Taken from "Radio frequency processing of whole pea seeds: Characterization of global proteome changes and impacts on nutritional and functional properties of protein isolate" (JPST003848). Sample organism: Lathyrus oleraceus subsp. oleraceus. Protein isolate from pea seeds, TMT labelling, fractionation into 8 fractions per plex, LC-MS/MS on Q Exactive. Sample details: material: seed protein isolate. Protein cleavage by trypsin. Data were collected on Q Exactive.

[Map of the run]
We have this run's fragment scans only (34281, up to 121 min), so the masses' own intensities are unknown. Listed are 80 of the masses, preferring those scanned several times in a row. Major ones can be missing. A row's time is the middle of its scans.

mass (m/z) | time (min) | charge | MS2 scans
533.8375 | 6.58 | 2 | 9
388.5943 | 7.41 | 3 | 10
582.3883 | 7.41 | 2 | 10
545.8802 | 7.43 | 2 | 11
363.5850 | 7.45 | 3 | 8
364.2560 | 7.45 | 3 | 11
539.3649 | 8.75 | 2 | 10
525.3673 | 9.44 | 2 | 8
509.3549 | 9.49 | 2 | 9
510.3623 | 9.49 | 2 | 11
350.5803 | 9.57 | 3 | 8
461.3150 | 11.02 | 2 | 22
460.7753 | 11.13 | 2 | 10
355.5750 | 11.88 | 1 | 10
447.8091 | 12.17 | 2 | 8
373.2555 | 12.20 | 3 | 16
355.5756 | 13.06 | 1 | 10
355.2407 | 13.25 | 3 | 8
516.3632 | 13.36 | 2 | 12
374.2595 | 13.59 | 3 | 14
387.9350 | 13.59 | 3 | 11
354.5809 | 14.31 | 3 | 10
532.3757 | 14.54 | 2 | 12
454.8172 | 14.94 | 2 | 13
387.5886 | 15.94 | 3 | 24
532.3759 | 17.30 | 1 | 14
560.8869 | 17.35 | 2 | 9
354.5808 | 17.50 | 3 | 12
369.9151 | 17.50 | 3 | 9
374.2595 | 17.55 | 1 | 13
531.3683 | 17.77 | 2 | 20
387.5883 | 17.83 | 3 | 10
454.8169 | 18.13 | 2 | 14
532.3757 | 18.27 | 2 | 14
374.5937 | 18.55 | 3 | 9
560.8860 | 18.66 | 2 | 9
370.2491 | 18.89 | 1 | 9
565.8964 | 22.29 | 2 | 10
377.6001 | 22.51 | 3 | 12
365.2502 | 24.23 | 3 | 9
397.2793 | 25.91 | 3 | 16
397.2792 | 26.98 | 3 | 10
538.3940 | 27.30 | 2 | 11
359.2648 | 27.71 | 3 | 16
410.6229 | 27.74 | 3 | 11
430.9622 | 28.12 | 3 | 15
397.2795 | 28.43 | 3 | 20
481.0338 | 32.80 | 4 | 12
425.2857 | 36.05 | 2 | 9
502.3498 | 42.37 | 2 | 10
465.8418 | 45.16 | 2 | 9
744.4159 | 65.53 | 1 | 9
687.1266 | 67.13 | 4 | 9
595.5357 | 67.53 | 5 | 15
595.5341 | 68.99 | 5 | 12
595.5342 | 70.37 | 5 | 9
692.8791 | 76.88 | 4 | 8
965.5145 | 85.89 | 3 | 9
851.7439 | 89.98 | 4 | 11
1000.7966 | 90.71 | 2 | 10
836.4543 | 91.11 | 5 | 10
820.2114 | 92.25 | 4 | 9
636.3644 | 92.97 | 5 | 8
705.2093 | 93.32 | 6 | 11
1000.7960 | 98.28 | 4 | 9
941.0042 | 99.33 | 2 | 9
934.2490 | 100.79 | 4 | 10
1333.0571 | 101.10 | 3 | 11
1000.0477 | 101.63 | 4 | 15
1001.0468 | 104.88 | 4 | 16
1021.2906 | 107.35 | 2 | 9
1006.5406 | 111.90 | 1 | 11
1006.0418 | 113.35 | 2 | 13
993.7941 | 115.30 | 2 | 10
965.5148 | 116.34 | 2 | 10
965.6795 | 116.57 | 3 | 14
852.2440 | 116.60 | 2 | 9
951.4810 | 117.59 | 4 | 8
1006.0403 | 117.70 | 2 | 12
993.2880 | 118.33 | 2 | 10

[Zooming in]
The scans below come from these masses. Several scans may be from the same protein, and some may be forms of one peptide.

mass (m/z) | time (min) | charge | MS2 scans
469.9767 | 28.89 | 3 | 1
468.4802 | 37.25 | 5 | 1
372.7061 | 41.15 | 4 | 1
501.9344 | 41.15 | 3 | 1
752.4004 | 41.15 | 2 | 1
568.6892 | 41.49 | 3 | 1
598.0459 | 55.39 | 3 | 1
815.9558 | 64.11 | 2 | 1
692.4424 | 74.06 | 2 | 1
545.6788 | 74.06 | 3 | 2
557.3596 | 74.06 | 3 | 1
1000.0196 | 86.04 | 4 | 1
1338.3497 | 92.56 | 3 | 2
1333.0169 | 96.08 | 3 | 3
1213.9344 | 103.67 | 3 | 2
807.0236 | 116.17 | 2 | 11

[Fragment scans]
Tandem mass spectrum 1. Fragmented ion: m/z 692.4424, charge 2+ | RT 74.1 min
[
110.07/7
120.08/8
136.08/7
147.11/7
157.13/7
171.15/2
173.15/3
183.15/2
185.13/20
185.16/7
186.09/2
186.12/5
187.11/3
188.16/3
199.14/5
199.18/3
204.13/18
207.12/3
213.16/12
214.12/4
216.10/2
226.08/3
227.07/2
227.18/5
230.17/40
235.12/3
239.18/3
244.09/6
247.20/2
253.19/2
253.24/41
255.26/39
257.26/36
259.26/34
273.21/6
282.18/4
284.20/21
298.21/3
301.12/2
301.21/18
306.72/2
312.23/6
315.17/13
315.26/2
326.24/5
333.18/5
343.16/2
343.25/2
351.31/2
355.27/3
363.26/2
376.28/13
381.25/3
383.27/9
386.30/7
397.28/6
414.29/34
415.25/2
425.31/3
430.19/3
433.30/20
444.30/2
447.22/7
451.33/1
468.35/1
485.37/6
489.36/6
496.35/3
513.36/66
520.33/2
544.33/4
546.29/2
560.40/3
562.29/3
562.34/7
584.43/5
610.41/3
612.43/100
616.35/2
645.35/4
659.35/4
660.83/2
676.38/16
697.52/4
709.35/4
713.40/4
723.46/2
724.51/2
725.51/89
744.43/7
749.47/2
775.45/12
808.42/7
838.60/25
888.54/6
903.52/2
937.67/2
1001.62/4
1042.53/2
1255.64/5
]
Peaks accounted for: 157.13 is a2+, 185.13 is b2+, 230.17 is cleaved tag, 284.20 is b3+, 355.27 is a4+, 376.28 is y1+, 383.27 is b4+, 433.30 is y2+, 468.35 is a5+, 496.35 is b5+, 544.33 is y3-H2O+, 562.34 is y3+, 659.35 is y4-NH3+, 676.38 is y4+, 775.45 is y5+, 888.54 is y6+, 1001.62 is y7+
What it could be:
  AIVVLLVNEGK[+229.1629]: 90%
From: Convicilin (cvc, Q9M3X6)

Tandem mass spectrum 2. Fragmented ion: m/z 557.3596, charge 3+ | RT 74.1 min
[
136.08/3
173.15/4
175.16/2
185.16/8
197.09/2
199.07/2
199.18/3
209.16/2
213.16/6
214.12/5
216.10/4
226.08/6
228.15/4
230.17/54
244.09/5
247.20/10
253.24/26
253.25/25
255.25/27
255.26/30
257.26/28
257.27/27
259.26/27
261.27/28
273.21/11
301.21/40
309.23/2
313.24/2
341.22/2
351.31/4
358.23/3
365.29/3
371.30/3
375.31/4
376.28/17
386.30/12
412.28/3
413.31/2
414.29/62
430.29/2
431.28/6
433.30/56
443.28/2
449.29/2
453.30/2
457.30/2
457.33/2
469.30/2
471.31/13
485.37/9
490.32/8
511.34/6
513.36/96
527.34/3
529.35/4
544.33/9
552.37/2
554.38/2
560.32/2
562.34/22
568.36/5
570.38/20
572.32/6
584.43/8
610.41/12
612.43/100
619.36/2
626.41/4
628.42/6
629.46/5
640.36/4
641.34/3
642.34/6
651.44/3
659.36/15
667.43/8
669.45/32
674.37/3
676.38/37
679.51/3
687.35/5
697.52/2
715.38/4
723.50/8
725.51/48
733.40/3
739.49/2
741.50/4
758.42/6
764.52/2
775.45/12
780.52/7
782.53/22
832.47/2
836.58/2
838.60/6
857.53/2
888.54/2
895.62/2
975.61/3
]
Peaks accounted for: 230.17 is cleaved tag, 273.21 is a1+, 301.21 is b1+, 386.30 is a2+, 414.29 is b2+, 433.30 is y2+, 485.37 is a3+, 490.32 is y3+, 513.36 is b3+, 544.33 is internal EGK[+229.1629], 584.43 is a4+, 612.43 is b4+, 619.36 is y4+, 697.52 is a5+, 725.51 is b5+, 733.40 is y5+, 832.47 is y6+, 838.60 is b6+
What it could be:
  [+229.1629]-AIVVLLVNEGK[+229.1629]G: 99%
From: Convicilin (cvc, Q9M3X6)

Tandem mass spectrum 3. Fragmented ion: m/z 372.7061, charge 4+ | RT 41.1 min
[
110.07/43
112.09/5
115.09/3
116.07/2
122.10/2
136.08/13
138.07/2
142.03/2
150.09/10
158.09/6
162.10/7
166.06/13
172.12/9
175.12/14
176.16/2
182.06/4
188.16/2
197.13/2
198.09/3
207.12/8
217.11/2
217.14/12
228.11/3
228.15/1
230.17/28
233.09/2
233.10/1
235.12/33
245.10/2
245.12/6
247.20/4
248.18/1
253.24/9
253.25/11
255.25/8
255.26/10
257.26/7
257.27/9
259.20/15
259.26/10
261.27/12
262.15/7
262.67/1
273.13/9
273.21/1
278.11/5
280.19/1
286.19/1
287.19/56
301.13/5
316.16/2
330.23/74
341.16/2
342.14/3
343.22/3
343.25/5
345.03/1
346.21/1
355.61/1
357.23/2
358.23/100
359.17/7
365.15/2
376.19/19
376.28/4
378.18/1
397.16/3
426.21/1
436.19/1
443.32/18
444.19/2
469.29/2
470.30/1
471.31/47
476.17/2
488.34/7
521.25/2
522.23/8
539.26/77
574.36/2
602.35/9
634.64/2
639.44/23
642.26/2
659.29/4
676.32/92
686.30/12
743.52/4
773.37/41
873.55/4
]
Peaks accounted for: 110.07 is immonium H, 112.09 is immonium R-NH3, 136.08 is immonium Y, 158.09 is y1-NH3+, 175.12 is y1+, 207.12 is internal PH-CO, 230.17 is cleaved tag, 235.12 is internal PH, 245.12 is y2-NH3+, 259.20 is a1+, 262.15 is y2+, 273.13 is internal HY-CO, 278.11 is internal YN, 287.19 is b1+, 301.13 is internal HY, 330.23 is a2+, 358.23 is b2+, 359.17 is y3-NH3+, 365.15 is internal YNS, 376.19 is y3+, 378.18 is y6-H2O++, 443.32 is a3+, 471.31 is b3+, 521.25 is y4-H2O+, 522.23 is y4-NH3+, 539.26 is y4+, 574.36 is a4+, 602.35 is b4+, 659.29 is y5-NH3+, 676.32 is y5+, 773.37 is y6+
What it could be:
  [+229.1629]-GALMLPHYNSR: 99%
From: Convicilin (cvc, Q9M3X6)

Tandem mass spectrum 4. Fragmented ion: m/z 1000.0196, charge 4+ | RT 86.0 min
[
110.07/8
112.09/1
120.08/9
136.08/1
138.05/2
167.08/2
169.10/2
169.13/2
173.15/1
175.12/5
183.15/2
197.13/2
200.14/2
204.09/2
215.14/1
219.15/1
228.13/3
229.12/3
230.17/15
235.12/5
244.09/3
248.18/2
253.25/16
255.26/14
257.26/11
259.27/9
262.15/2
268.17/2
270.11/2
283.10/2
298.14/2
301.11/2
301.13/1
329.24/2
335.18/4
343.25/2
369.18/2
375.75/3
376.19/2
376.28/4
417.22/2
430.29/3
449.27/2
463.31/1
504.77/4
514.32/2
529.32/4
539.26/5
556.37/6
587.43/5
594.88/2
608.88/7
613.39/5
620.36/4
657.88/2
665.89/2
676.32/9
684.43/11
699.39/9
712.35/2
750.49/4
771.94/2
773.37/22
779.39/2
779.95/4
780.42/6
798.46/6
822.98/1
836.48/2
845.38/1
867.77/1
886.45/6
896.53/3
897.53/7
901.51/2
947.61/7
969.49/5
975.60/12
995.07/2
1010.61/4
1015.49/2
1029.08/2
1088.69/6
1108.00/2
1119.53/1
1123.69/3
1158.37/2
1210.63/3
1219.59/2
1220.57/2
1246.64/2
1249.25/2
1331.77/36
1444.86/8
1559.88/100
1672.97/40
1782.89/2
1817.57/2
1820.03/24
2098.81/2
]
Relative to scan 3, this peptide measures about 2509.25 Da heavier. The peaks in common include that scan's y1+, y2+, y3+, y4+, y5+ and y6+.
Peaks accounted for: 110.07 is immonium H, 112.09 is immonium R-NH3, 120.08 is immonium F, 136.08 is immonium Y, 175.12 is y1+, 200.14 is internal IN-CO, 228.13 is internal IN, 229.12 is internal DL, 230.17 is cleaved tag, 235.12 is internal PH, 244.09 is internal QD, 262.15 is y2+, 283.10 is internal NEG-H2O, 301.11 is internal NEG, 301.13 is internal HY, 375.75 is b2++, 376.19 is y3+, 539.26 is y4+, 587.43 is b1+, 608.88 is b6++, 657.88 is b7-NH3++, 676.32 is y5+, 750.49 is b2+, 771.94 is b9-NH3++, 773.37 is y6+, 886.45 is y7+, 901.51 is b11-H2O++, 947.61 is a4+, 975.60 is b4+, 995.07 is b13-NH3++, 1088.69 is b5+, 1219.59 is y21++, 1331.77 is b7+, 1444.86 is b8+, 1559.88 is b9+, 1672.97 is b10+, 1820.03 is b11+
What it could be:
  [+229.1629]-K[+229.1629]YPQLQDLDLFVSC[+45.9877]VEINEGALMLPHYNSR: 90%
From: Convicilin (cvc, Q9M3X6)

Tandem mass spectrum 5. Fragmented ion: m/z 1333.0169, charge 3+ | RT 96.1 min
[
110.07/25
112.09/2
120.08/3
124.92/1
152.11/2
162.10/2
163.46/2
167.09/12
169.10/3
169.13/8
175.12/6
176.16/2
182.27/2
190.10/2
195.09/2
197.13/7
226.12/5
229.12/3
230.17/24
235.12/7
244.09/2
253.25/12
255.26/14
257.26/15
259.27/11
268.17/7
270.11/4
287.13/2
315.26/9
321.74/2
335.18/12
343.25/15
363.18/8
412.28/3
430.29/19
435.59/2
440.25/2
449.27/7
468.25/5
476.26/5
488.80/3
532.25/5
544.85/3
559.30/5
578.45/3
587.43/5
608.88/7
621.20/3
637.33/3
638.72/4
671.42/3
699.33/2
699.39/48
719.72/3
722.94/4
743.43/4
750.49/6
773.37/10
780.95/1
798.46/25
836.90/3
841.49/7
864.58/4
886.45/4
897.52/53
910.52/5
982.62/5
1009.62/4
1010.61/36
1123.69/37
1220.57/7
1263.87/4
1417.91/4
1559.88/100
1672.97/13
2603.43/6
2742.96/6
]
Same neutral mass as scan 4, at another charge, but 10 min later. The peaks in common include that scan's b1+, b2+, b6++, b9+, b10+, y1+, y6+ and y7+.
Peaks accounted for: 110.07 is immonium H, 112.09 is immonium R-NH3, 120.08 is immonium F, 175.12 is y1+, 230.17 is cleaved tag, 544.85 is b5++, 587.43 is b1+, 608.88 is b6++, 722.94 is b8++, 750.49 is b2+, 773.37 is y6+, 886.45 is y7+, 910.52 is b11++, 1559.88 is b9+, 1672.97 is b10+
What it could be:
  [+229.1629]-K[+229.1629]YPQLQDLDLFVSC[+45.9877]VEINEGALMLPHYNSR: 90%
From: Convicilin (cvc, Q9M3X6)
Further peaks fit a co-eluting peptide: [+229.1629]-LSPGDVVIIPAGHPVAITASSNLNLLGFGINAENNER, charge 3, m/z 1333.72; its peaks: 430.29 is b2+, 532.25 is y4+, 699.39 is b5+, 798.46 is b6+, 897.52 is b7+, 1010.61 is b8+, 1123.69 is b9+, 1220.57 is y11+

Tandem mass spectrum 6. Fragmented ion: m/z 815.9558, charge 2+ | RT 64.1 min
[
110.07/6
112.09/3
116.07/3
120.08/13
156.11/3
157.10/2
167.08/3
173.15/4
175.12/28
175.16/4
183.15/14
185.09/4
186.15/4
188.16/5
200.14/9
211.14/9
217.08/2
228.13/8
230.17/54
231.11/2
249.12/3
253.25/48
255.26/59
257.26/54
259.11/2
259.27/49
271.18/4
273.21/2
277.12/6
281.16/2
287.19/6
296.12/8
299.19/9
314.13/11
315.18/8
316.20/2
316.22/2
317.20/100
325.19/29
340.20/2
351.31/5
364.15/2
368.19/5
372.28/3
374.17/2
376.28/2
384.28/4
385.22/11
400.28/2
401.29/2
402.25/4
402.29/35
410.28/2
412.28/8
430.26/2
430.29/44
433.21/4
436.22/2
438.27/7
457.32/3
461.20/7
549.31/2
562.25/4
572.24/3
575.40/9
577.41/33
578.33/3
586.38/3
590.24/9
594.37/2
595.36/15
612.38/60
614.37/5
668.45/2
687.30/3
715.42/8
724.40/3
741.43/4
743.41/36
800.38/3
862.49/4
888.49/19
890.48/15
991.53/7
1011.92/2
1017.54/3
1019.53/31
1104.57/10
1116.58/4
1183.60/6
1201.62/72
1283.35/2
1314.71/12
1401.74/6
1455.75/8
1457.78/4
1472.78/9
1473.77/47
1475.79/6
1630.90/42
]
Peaks accounted for: 112.09 is immonium R-NH3, 120.08 is immonium F, 157.10 is internal PS-CO, 167.08 is internal PS-H2O, 175.12 is y1+, 183.15 is internal LP-CO, 185.09 is internal PS, 200.14 is internal IN-CO, 211.14 is internal LP, 217.08 is internal SE, 228.13 is internal IN, 230.17 is cleaved tag, 249.12 is internal EF-CO, 259.11 is internal EF-H2O, 271.18 is y2-NH3+, 277.12 is internal EF, 296.12 is internal PSE-H2O, 314.13 is internal PSE, 317.20 is b1+, 325.19 is internal PIN, 364.15 is internal SEF, 374.17 is internal FEP, 385.22 is y3-NH3+, 402.25 is y3+, 402.29 is a2+, 412.28 is b2-H2O+, 430.29 is b2+, 438.27 is internal PINL, 461.20 is internal PSEF, 586.38 is a4+, 590.24 is internal PSEFE, 595.36 is y5-NH3+, 612.38 is y5+, 614.37 is b4+, 687.30 is internal PSEFEP, 715.42 is a5+, 724.40 is y6-NH3+, 741.43 is y6+, 743.41 is b5+, 862.49 is a6+, 888.49 is y7+, 890.48 is b6+, 991.53 is a7+, 1017.54 is y8+, 1019.53 is b7+, 1104.57 is y9+, 1116.58 is b8+, 1183.60 is y10-H2O+, 1201.62 is y10+, 1314.71 is y11+, 1630.90 is prec+
What it could be:
  [+229.1629]-SLPSEFEPINLR: 99%
From: Convicilin (cvc, Q9M3X6)

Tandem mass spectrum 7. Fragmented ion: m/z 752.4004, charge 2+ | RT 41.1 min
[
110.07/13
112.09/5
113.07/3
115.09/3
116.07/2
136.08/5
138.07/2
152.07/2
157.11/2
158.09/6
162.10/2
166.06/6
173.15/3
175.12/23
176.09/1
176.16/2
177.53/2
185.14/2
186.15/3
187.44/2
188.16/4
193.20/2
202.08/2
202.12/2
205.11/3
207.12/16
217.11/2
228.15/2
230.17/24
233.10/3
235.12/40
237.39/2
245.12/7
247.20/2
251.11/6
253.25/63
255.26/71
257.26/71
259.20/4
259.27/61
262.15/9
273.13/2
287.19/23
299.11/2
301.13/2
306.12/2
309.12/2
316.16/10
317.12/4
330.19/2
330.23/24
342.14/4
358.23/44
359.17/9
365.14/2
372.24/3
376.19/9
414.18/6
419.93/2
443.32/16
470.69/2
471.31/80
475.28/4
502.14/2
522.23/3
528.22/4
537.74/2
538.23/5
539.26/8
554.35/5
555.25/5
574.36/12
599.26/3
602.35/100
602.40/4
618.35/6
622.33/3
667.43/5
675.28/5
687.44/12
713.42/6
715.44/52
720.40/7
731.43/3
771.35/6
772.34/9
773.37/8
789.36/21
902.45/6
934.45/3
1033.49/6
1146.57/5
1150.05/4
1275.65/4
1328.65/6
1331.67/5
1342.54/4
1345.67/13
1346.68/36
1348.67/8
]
Compared with scan 3, the neutral mass is about 15.99 Da heavier. Shared peaks include scan 3's b1+, b2+, b3+, b4+, y1+, y2+, y3+ and y4+. Shifted by that mass: that scan's y6+ to 789.36.
Peaks accounted for: 110.07 is immonium H, 112.09 is immonium R-NH3, 136.08 is immonium Y, 157.11 is y1-H2O+, 158.09 is y1-NH3+, 175.12 is y1+, 202.08 is internal NS, 230.17 is cleaved tag, 245.12 is y2-NH3+, 251.11 is internal PH[+15.9949], 259.20 is a1+, 262.15 is y2+, 287.19 is b1+, 317.12 is internal H[+15.9949]Y, 330.23 is a2+, 358.23 is b2+, 359.17 is y3-NH3+, 365.14 is internal YNS, 376.19 is y3+, 414.18 is internal PH[+15.9949]Y, 443.32 is a3+, 471.31 is b3+, 522.23 is y4-NH3+, 528.22 is internal PH[+15.9949]YN, 539.26 is y4+, 574.36 is a4+, 602.35 is b4+, 675.28 is y5-NH3+, 687.44 is a5+, 715.44 is b5+, 771.35 is y6-H2O+, 772.34 is y6-NH3+, 789.36 is y6+, 902.45 is y7+, 1033.49 is y8+, 1146.57 is y9+
What it could be:
  [+229.1629]-GALMLPH[+15.9949]YNSR: 95%
From: Convicilin (cvc, Q9M3X6)

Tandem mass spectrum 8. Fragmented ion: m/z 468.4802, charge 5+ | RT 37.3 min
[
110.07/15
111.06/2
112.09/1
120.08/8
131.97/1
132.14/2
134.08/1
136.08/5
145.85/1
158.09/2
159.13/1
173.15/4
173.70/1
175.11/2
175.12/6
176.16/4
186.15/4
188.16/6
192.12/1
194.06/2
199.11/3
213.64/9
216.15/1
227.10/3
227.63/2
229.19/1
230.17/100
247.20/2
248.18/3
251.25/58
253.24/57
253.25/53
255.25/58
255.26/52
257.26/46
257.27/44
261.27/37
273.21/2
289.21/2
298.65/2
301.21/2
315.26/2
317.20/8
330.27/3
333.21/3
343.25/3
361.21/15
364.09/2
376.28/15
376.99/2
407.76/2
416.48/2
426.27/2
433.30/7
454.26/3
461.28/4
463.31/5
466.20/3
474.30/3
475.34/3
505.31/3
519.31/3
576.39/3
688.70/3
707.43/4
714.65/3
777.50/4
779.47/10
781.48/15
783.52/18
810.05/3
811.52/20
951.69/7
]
Peaks accounted for: 110.07 is immonium H, 120.08 is immonium F, 136.08 is immonium Y, 227.63 is b2++, 230.17 is cleaved tag, 289.21 is a1+, 317.20 is b1+, 376.28 is y1+, 426.27 is a2+, 433.30 is y2+, 454.26 is b2+, 519.31 is b5++, 783.52 is a3+, 811.52 is b3+
What it could be:
  [+229.1629]-SHK[+229.1629]PEYSNK[+229.1629]FGK[+229.1629]: 70%
  something unlisted: 30%
From: Convicilin (cvc, Q9M3X6), if the peptide is right

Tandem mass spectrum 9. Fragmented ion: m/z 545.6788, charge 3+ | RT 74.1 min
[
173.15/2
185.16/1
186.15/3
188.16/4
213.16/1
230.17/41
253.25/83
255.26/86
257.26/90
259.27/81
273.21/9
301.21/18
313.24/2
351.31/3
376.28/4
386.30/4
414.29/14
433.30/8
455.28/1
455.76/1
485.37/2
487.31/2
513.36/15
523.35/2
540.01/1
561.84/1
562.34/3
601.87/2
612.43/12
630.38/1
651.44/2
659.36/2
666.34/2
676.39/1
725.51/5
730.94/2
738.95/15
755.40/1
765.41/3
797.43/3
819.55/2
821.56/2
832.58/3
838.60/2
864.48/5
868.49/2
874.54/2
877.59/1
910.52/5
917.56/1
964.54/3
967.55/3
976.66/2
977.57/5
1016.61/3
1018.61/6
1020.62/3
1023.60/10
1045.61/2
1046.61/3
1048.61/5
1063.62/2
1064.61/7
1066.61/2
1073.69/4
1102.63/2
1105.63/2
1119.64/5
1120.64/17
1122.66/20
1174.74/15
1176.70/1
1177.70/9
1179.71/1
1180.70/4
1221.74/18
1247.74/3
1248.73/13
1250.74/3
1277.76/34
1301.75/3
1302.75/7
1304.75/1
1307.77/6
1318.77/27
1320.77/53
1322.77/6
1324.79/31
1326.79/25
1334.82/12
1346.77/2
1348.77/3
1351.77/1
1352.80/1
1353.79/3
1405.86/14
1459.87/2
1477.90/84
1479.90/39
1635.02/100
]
Peaks accounted for: none
What it could be: none found

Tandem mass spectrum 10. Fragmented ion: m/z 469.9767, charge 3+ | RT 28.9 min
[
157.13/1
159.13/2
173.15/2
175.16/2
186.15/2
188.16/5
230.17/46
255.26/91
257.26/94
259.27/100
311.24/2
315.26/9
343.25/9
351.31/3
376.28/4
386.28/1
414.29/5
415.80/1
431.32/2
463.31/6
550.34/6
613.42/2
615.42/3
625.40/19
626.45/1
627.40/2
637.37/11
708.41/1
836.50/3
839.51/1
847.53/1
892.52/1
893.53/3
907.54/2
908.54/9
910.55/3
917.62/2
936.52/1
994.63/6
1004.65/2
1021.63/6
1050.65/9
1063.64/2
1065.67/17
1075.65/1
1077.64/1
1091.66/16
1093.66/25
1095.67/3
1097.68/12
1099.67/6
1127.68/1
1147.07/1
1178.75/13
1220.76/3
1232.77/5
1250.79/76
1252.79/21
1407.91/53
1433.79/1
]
Peaks accounted for: 230.17 is cleaved tag, 315.26 is a1+, 343.25 is b1+, 376.28 is y1+, 386.28 is b3++, 414.29 is b2+, 463.31 is y2+, 550.34 is y3+, 637.37 is y4+, 994.63 is y5+, 1065.67 is y6+, 1407.91 is prec+
What it could be:
  [+229.1629]-LAK[+229.1629]SSSK[+229.1629]: 90%
From: Convicilin (cvc, Q9M3X6)

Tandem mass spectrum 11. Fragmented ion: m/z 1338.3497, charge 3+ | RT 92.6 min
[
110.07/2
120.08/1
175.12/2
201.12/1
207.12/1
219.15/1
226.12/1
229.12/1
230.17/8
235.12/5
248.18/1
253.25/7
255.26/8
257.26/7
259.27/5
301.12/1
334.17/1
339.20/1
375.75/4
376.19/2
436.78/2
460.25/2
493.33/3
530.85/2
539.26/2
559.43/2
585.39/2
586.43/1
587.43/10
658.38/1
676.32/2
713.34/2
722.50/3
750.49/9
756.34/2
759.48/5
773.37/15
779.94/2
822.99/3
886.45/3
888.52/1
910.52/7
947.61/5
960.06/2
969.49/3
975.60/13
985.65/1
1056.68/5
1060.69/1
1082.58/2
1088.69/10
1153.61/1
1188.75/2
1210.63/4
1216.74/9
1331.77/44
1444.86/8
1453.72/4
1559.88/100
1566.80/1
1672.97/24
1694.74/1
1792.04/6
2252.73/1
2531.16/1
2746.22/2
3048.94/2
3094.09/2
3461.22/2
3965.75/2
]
Against scan 4, this peptide measures about 15.98 Da heavier. The peaks in common include that scan's b9+, b10+, y1+, y3+, y4+, y5+, y6+ and y7+.
Peaks accounted for: 110.07 is immonium H, 120.08 is immonium F, 175.12 is y1+, 201.12 is internal DL-CO, 207.12 is internal PH-CO, 226.12 is internal PQ, 229.12 is internal DL, 230.17 is cleaved tag, 235.12 is internal PH, 334.17 is internal FVS, 339.20 is internal PQL, 375.75 is b2++, 376.19 is y3+, 539.26 is y4+, 559.43 is a1+, 587.43 is b1+, 676.32 is y5+, 722.50 is a2+, 750.49 is b2+, 756.34 is y6-NH3+, 773.37 is y6+, 886.45 is y7+, 910.52 is b11++, 947.61 is a4+, 960.06 is b12++, 969.49 is y8-CH4SO+, 975.60 is b4+, 1060.69 is a5+, 1082.58 is y9-CH4SO+, 1088.69 is b5+, 1153.61 is y10-CH4SO+, 1188.75 is a6+, 1210.63 is y11-CH4SO+, 1216.74 is b6+, 1331.77 is b7+, 1444.86 is b8+, 1453.72 is y13-CH4SO+, 1559.88 is b9+, 1566.80 is y14-CH4SO+, 1672.97 is b10+
What it could be:
  [+229.1629]-K[+229.1629]YPQLQDLDLFVSC[+45.9877]VEINEGALM[+15.9949]LPHYNSR: 90%
From: Convicilin (cvc, Q9M3X6)

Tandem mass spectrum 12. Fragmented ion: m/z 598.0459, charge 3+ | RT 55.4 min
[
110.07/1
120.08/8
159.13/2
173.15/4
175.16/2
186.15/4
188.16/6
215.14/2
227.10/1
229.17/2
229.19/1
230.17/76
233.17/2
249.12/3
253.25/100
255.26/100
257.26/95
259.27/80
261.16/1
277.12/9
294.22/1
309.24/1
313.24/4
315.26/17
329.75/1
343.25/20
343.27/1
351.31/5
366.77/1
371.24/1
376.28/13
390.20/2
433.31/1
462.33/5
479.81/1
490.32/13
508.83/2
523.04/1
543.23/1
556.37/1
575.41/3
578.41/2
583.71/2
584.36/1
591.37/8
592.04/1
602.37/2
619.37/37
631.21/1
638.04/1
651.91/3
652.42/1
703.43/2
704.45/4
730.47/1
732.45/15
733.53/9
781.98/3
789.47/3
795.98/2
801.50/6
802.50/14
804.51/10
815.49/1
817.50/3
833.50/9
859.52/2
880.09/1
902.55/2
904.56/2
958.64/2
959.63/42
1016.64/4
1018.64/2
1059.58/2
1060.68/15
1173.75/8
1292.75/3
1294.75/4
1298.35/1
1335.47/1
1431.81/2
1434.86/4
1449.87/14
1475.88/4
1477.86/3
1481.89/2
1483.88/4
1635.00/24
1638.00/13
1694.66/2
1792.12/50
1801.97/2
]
Peaks accounted for: 120.08 is immonium F, 230.17 is cleaved tag, 315.26 is a1+, 343.25 is b1+, 376.28 is y1+, 390.20 is internal FEI, 462.33 is a2+, 490.32 is b2+, 584.36 is internal PEK[+229.1629], 591.37 is a3+, 592.04 is prec-H2O+++, 619.37 is b3+, 651.91 is y7++, 704.45 is a4+, 732.45 is b4+, 733.53 is y2+, 815.49 is b5-H2O+, 833.50 is b5+, 959.63 is y4+, 1059.58 is b7+, 1060.68 is y5+, 1173.75 is y6+, 1449.87 is y8+, 1792.12 is prec+
What it could be:
  [+229.1629]-LFEITPEK[+229.1629]K[+229.1629]: 99%
From: Convicilin (cvc, Q9M3X6)

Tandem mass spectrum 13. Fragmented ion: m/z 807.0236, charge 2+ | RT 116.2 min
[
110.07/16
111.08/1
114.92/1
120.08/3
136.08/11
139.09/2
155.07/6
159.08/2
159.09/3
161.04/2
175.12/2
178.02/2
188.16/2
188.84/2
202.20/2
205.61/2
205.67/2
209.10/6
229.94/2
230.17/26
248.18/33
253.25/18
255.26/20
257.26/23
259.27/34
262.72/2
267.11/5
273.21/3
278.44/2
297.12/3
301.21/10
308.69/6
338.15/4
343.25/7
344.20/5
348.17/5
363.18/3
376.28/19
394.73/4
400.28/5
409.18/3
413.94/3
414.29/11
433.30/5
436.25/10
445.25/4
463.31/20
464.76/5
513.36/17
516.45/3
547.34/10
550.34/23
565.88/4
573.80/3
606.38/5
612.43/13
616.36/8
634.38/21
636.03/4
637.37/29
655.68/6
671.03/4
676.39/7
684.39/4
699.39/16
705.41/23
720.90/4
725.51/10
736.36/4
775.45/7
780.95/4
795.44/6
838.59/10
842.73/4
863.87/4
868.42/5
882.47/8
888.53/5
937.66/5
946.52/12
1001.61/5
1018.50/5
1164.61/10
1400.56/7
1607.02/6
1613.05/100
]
Relative to scan 1, this peptide measures about 229.16 Da heavier. Shared peaks include that scan's y1+, y2+, y4+, y5+, y6+ and y7+. Moved by the same mass: scan 1's b2+ to 414.29, b3+ to 513.36, b4+ to 612.43, b5+ to 725.51.
Peaks accounted for: 230.17 is cleaved tag, 273.21 is a1+, 301.21 is b1+, 376.28 is y1+, 414.29 is b2+, 433.30 is y2+, 513.36 is b3+, 612.43 is b4+, 676.39 is y4+, 725.51 is b5+, 775.45 is y5+, 838.59 is b6+, 888.53 is y6+, 937.66 is b7+, 1001.61 is y7+, 1613.05 is prec+
What it could be:
  [+229.1629]-AIVVLLVNEGK[+229.1629]: 99%
From: Convicilin (cvc, Q9M3X6)

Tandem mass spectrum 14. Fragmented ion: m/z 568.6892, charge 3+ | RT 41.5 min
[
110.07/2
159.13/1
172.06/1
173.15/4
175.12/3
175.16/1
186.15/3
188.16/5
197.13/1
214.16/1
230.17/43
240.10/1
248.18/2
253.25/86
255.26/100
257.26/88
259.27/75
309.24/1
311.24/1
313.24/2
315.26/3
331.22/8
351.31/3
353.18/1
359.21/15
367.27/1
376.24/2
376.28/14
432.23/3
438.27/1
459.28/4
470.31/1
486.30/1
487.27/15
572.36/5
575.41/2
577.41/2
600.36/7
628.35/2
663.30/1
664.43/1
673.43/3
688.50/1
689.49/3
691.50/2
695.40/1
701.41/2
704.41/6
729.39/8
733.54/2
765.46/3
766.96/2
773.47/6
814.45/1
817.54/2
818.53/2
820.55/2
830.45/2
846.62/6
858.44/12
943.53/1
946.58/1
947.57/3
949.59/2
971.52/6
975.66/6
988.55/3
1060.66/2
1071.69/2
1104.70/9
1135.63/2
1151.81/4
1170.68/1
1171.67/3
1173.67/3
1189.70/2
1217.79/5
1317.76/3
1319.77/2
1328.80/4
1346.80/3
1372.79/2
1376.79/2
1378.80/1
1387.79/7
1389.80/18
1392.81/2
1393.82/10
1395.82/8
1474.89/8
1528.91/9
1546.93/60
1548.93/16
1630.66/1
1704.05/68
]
Peaks accounted for: 230.17 is cleaved tag, 331.22 is a1+, 359.21 is b1+, 367.27 is y2++, 376.28 is y1+, 459.28 is a2+, 487.27 is b2+, 572.36 is a3+, 600.36 is b3+, 664.43 is y7-H2O++, 673.43 is y7++, 701.41 is a4+, 729.39 is b4+, 733.54 is y2+, 830.45 is a5+, 846.62 is y3+, 858.44 is b5+, 943.53 is a6+, 971.52 is b6+, 975.66 is y4+, 1104.70 is y5+, 1217.79 is y6+, 1704.05 is prec+
What it could be:
  [+229.1629]-EQIEELK[+229.1629]K[+229.1629]: 99%
From: Convicilin (cvc, Q9M3X6)

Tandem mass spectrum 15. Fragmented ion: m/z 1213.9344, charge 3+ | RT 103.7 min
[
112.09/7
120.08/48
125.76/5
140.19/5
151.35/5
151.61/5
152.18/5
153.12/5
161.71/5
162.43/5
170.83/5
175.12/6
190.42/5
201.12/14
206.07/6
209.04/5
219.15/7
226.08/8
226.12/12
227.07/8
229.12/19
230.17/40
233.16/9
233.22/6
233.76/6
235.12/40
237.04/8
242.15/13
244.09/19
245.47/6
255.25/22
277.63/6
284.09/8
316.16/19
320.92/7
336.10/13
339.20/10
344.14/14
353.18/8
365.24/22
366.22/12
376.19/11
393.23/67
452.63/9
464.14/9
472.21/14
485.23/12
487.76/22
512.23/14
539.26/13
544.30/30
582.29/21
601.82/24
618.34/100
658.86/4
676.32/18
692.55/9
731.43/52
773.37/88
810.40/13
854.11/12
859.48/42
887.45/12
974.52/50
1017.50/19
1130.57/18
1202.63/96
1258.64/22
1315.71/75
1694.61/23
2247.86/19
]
Against scan 5, this peptide measures about 357.25 Da lighter. The peaks in common include scan 5's y1+ and y6+. Shifted by that mass: that scan's b9+ to 1202.63 (b8+ here), b10+ to 1315.71 (b9+ here).
Peaks accounted for: 112.09 is immonium R-NH3, 120.08 is immonium F, 175.12 is y1+, 201.12 is internal DL-CO, 209.04 is internal SC[+45.9877]-CO, 226.12 is internal PQ, 229.12 is internal DL, 230.17 is cleaved tag, 235.12 is internal PH, 237.04 is internal SC[+45.9877], 242.15 is internal QL, 244.09 is internal QD, 336.10 is internal VSC[+45.9877], 339.20 is internal PQL, 344.14 is internal DLD, 365.24 is a1+, 376.19 is y3+, 393.23 is b1+, 472.21 is internal QDLD, 485.23 is internal QLQD, 512.23 is internal PHYN, 539.26 is y4+, 582.29 is internal PQLQD, 618.34 is b3+, 676.32 is y5+, 731.43 is b4+, 773.37 is y6+, 859.48 is b5+, 974.52 is b6+, 1017.50 is y8+, 1130.57 is y9+, 1202.63 is b8+, 1258.64 is y11+, 1315.71 is b9+
What it could be:
  [+229.1629]-YPQLQDLDLFVSC[+45.9877]VEINEGALMLPHYNSR: 90%
From: Convicilin (cvc, Q9M3X6)

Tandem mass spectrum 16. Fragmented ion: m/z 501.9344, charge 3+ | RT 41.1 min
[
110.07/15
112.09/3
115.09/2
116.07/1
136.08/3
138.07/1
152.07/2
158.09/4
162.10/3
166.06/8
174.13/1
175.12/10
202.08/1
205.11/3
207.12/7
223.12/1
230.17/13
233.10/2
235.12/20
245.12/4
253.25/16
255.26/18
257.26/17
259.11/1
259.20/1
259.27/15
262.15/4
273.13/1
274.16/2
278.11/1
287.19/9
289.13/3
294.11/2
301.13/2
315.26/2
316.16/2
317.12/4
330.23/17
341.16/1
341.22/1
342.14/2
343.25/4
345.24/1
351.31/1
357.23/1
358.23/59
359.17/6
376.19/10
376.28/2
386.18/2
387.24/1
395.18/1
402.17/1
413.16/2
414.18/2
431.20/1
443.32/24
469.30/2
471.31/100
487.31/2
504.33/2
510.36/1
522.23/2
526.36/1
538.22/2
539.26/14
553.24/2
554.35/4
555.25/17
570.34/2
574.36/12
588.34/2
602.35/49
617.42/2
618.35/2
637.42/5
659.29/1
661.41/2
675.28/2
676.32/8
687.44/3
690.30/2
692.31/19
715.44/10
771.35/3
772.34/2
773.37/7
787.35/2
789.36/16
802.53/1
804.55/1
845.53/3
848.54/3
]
The same neutral mass as scan 7, at another charge and at about the same time. The peaks in common include that scan's b3+, b4+, b5+, y1+, y2+, y3+, y4+ and y6+.
Peaks accounted for: 110.07 is immonium H, 112.09 is immonium R-NH3, 136.08 is immonium Y, 158.09 is y1-NH3+, 175.12 is y1+, 202.08 is internal NS, 230.17 is cleaved tag, 245.12 is y2-NH3+, 259.20 is a1+, 262.15 is y2+, 278.11 is internal YN, 287.19 is b1+, 289.13 is internal H[+15.9949]Y-CO, 317.12 is internal H[+15.9949]Y, 330.23 is a2+, 358.23 is b2+, 359.17 is y3-NH3+, 376.19 is y3+, 386.18 is y6-H2O++, 395.18 is y6++, 414.18 is internal PH[+15.9949]Y, 443.32 is a3+, 471.31 is b3+, 522.23 is y4-NH3+, 539.26 is y4+, 574.36 is a4+, 602.35 is b4+, 675.28 is y5-NH3+, 687.44 is a5+, 692.31 is y5+, 715.44 is b5+, 771.35 is y6-H2O+, 772.34 is y6-NH3+, 789.36 is y6+
What it could be:
  [+229.1629]-GALMLPH[+15.9949]YNSR: 85%
  [+229.1629]-GALMLP[+15.9949]HYNSR: 15%
From: Convicilin (cvc, Q9M3X6)

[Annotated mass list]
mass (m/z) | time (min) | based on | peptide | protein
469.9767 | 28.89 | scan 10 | [+229.1629]-LAK[+229.1629]SSSK[+229.1629] | cvc
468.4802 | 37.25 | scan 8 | [+229.1629]-SHK[+229.1629]PEYSNK[+229.1629]FGK[+229.1629] (uncertain) | cvc, if the peptide is right
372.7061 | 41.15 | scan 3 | [+229.1629]-GALMLPHYNSR | cvc
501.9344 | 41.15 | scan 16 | [+229.1629]-GALMLPH[+15.9949]YNSR (site uncertain) | cvc
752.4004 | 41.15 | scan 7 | [+229.1629]-GALMLPH[+15.9949]YNSR | cvc
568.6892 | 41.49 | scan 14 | [+229.1629]-EQIEELK[+229.1629]K[+229.1629] | cvc
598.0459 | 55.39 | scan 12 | [+229.1629]-LFEITPEK[+229.1629]K[+229.1629] | cvc
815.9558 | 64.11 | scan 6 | [+229.1629]-SLPSEFEPINLR | cvc
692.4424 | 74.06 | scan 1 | AIVVLLVNEGK[+229.1629] | cvc
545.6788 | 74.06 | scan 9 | no label | -
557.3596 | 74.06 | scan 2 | [+229.1629]-AIVVLLVNEGK[+229.1629]G | cvc
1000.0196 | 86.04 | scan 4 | [+229.1629]-K[+229.1629]YPQLQDLDLFVSC[+45.9877]VEINEGALMLPHYNSR | cvc
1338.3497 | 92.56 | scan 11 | [+229.1629]-K[+229.1629]YPQLQDLDLFVSC[+45.9877]VEINEGALM[+15.9949]LPHYNSR | cvc
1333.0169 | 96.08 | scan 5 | [+229.1629]-K[+229.1629]YPQLQDLDLFVSC[+45.9877]VEINEGALMLPHYNSR | cvc
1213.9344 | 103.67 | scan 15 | [+229.1629]-YPQLQDLDLFVSC[+45.9877]VEINEGALMLPHYNSR | cvc
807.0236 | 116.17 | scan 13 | [+229.1629]-AIVVLLVNEGK[+229.1629] | cvc

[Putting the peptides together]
- Scans 1, 2, 3, 4, 5, 6, 7, 10, 11, 12, 13, 14, 15 and 16: 9 peptides of Convicilin (cvc, Q9M3X6). These scans cover residues 388-402, 404-415 and 428-477 of its 613 residues. Scan 8 may belong here too.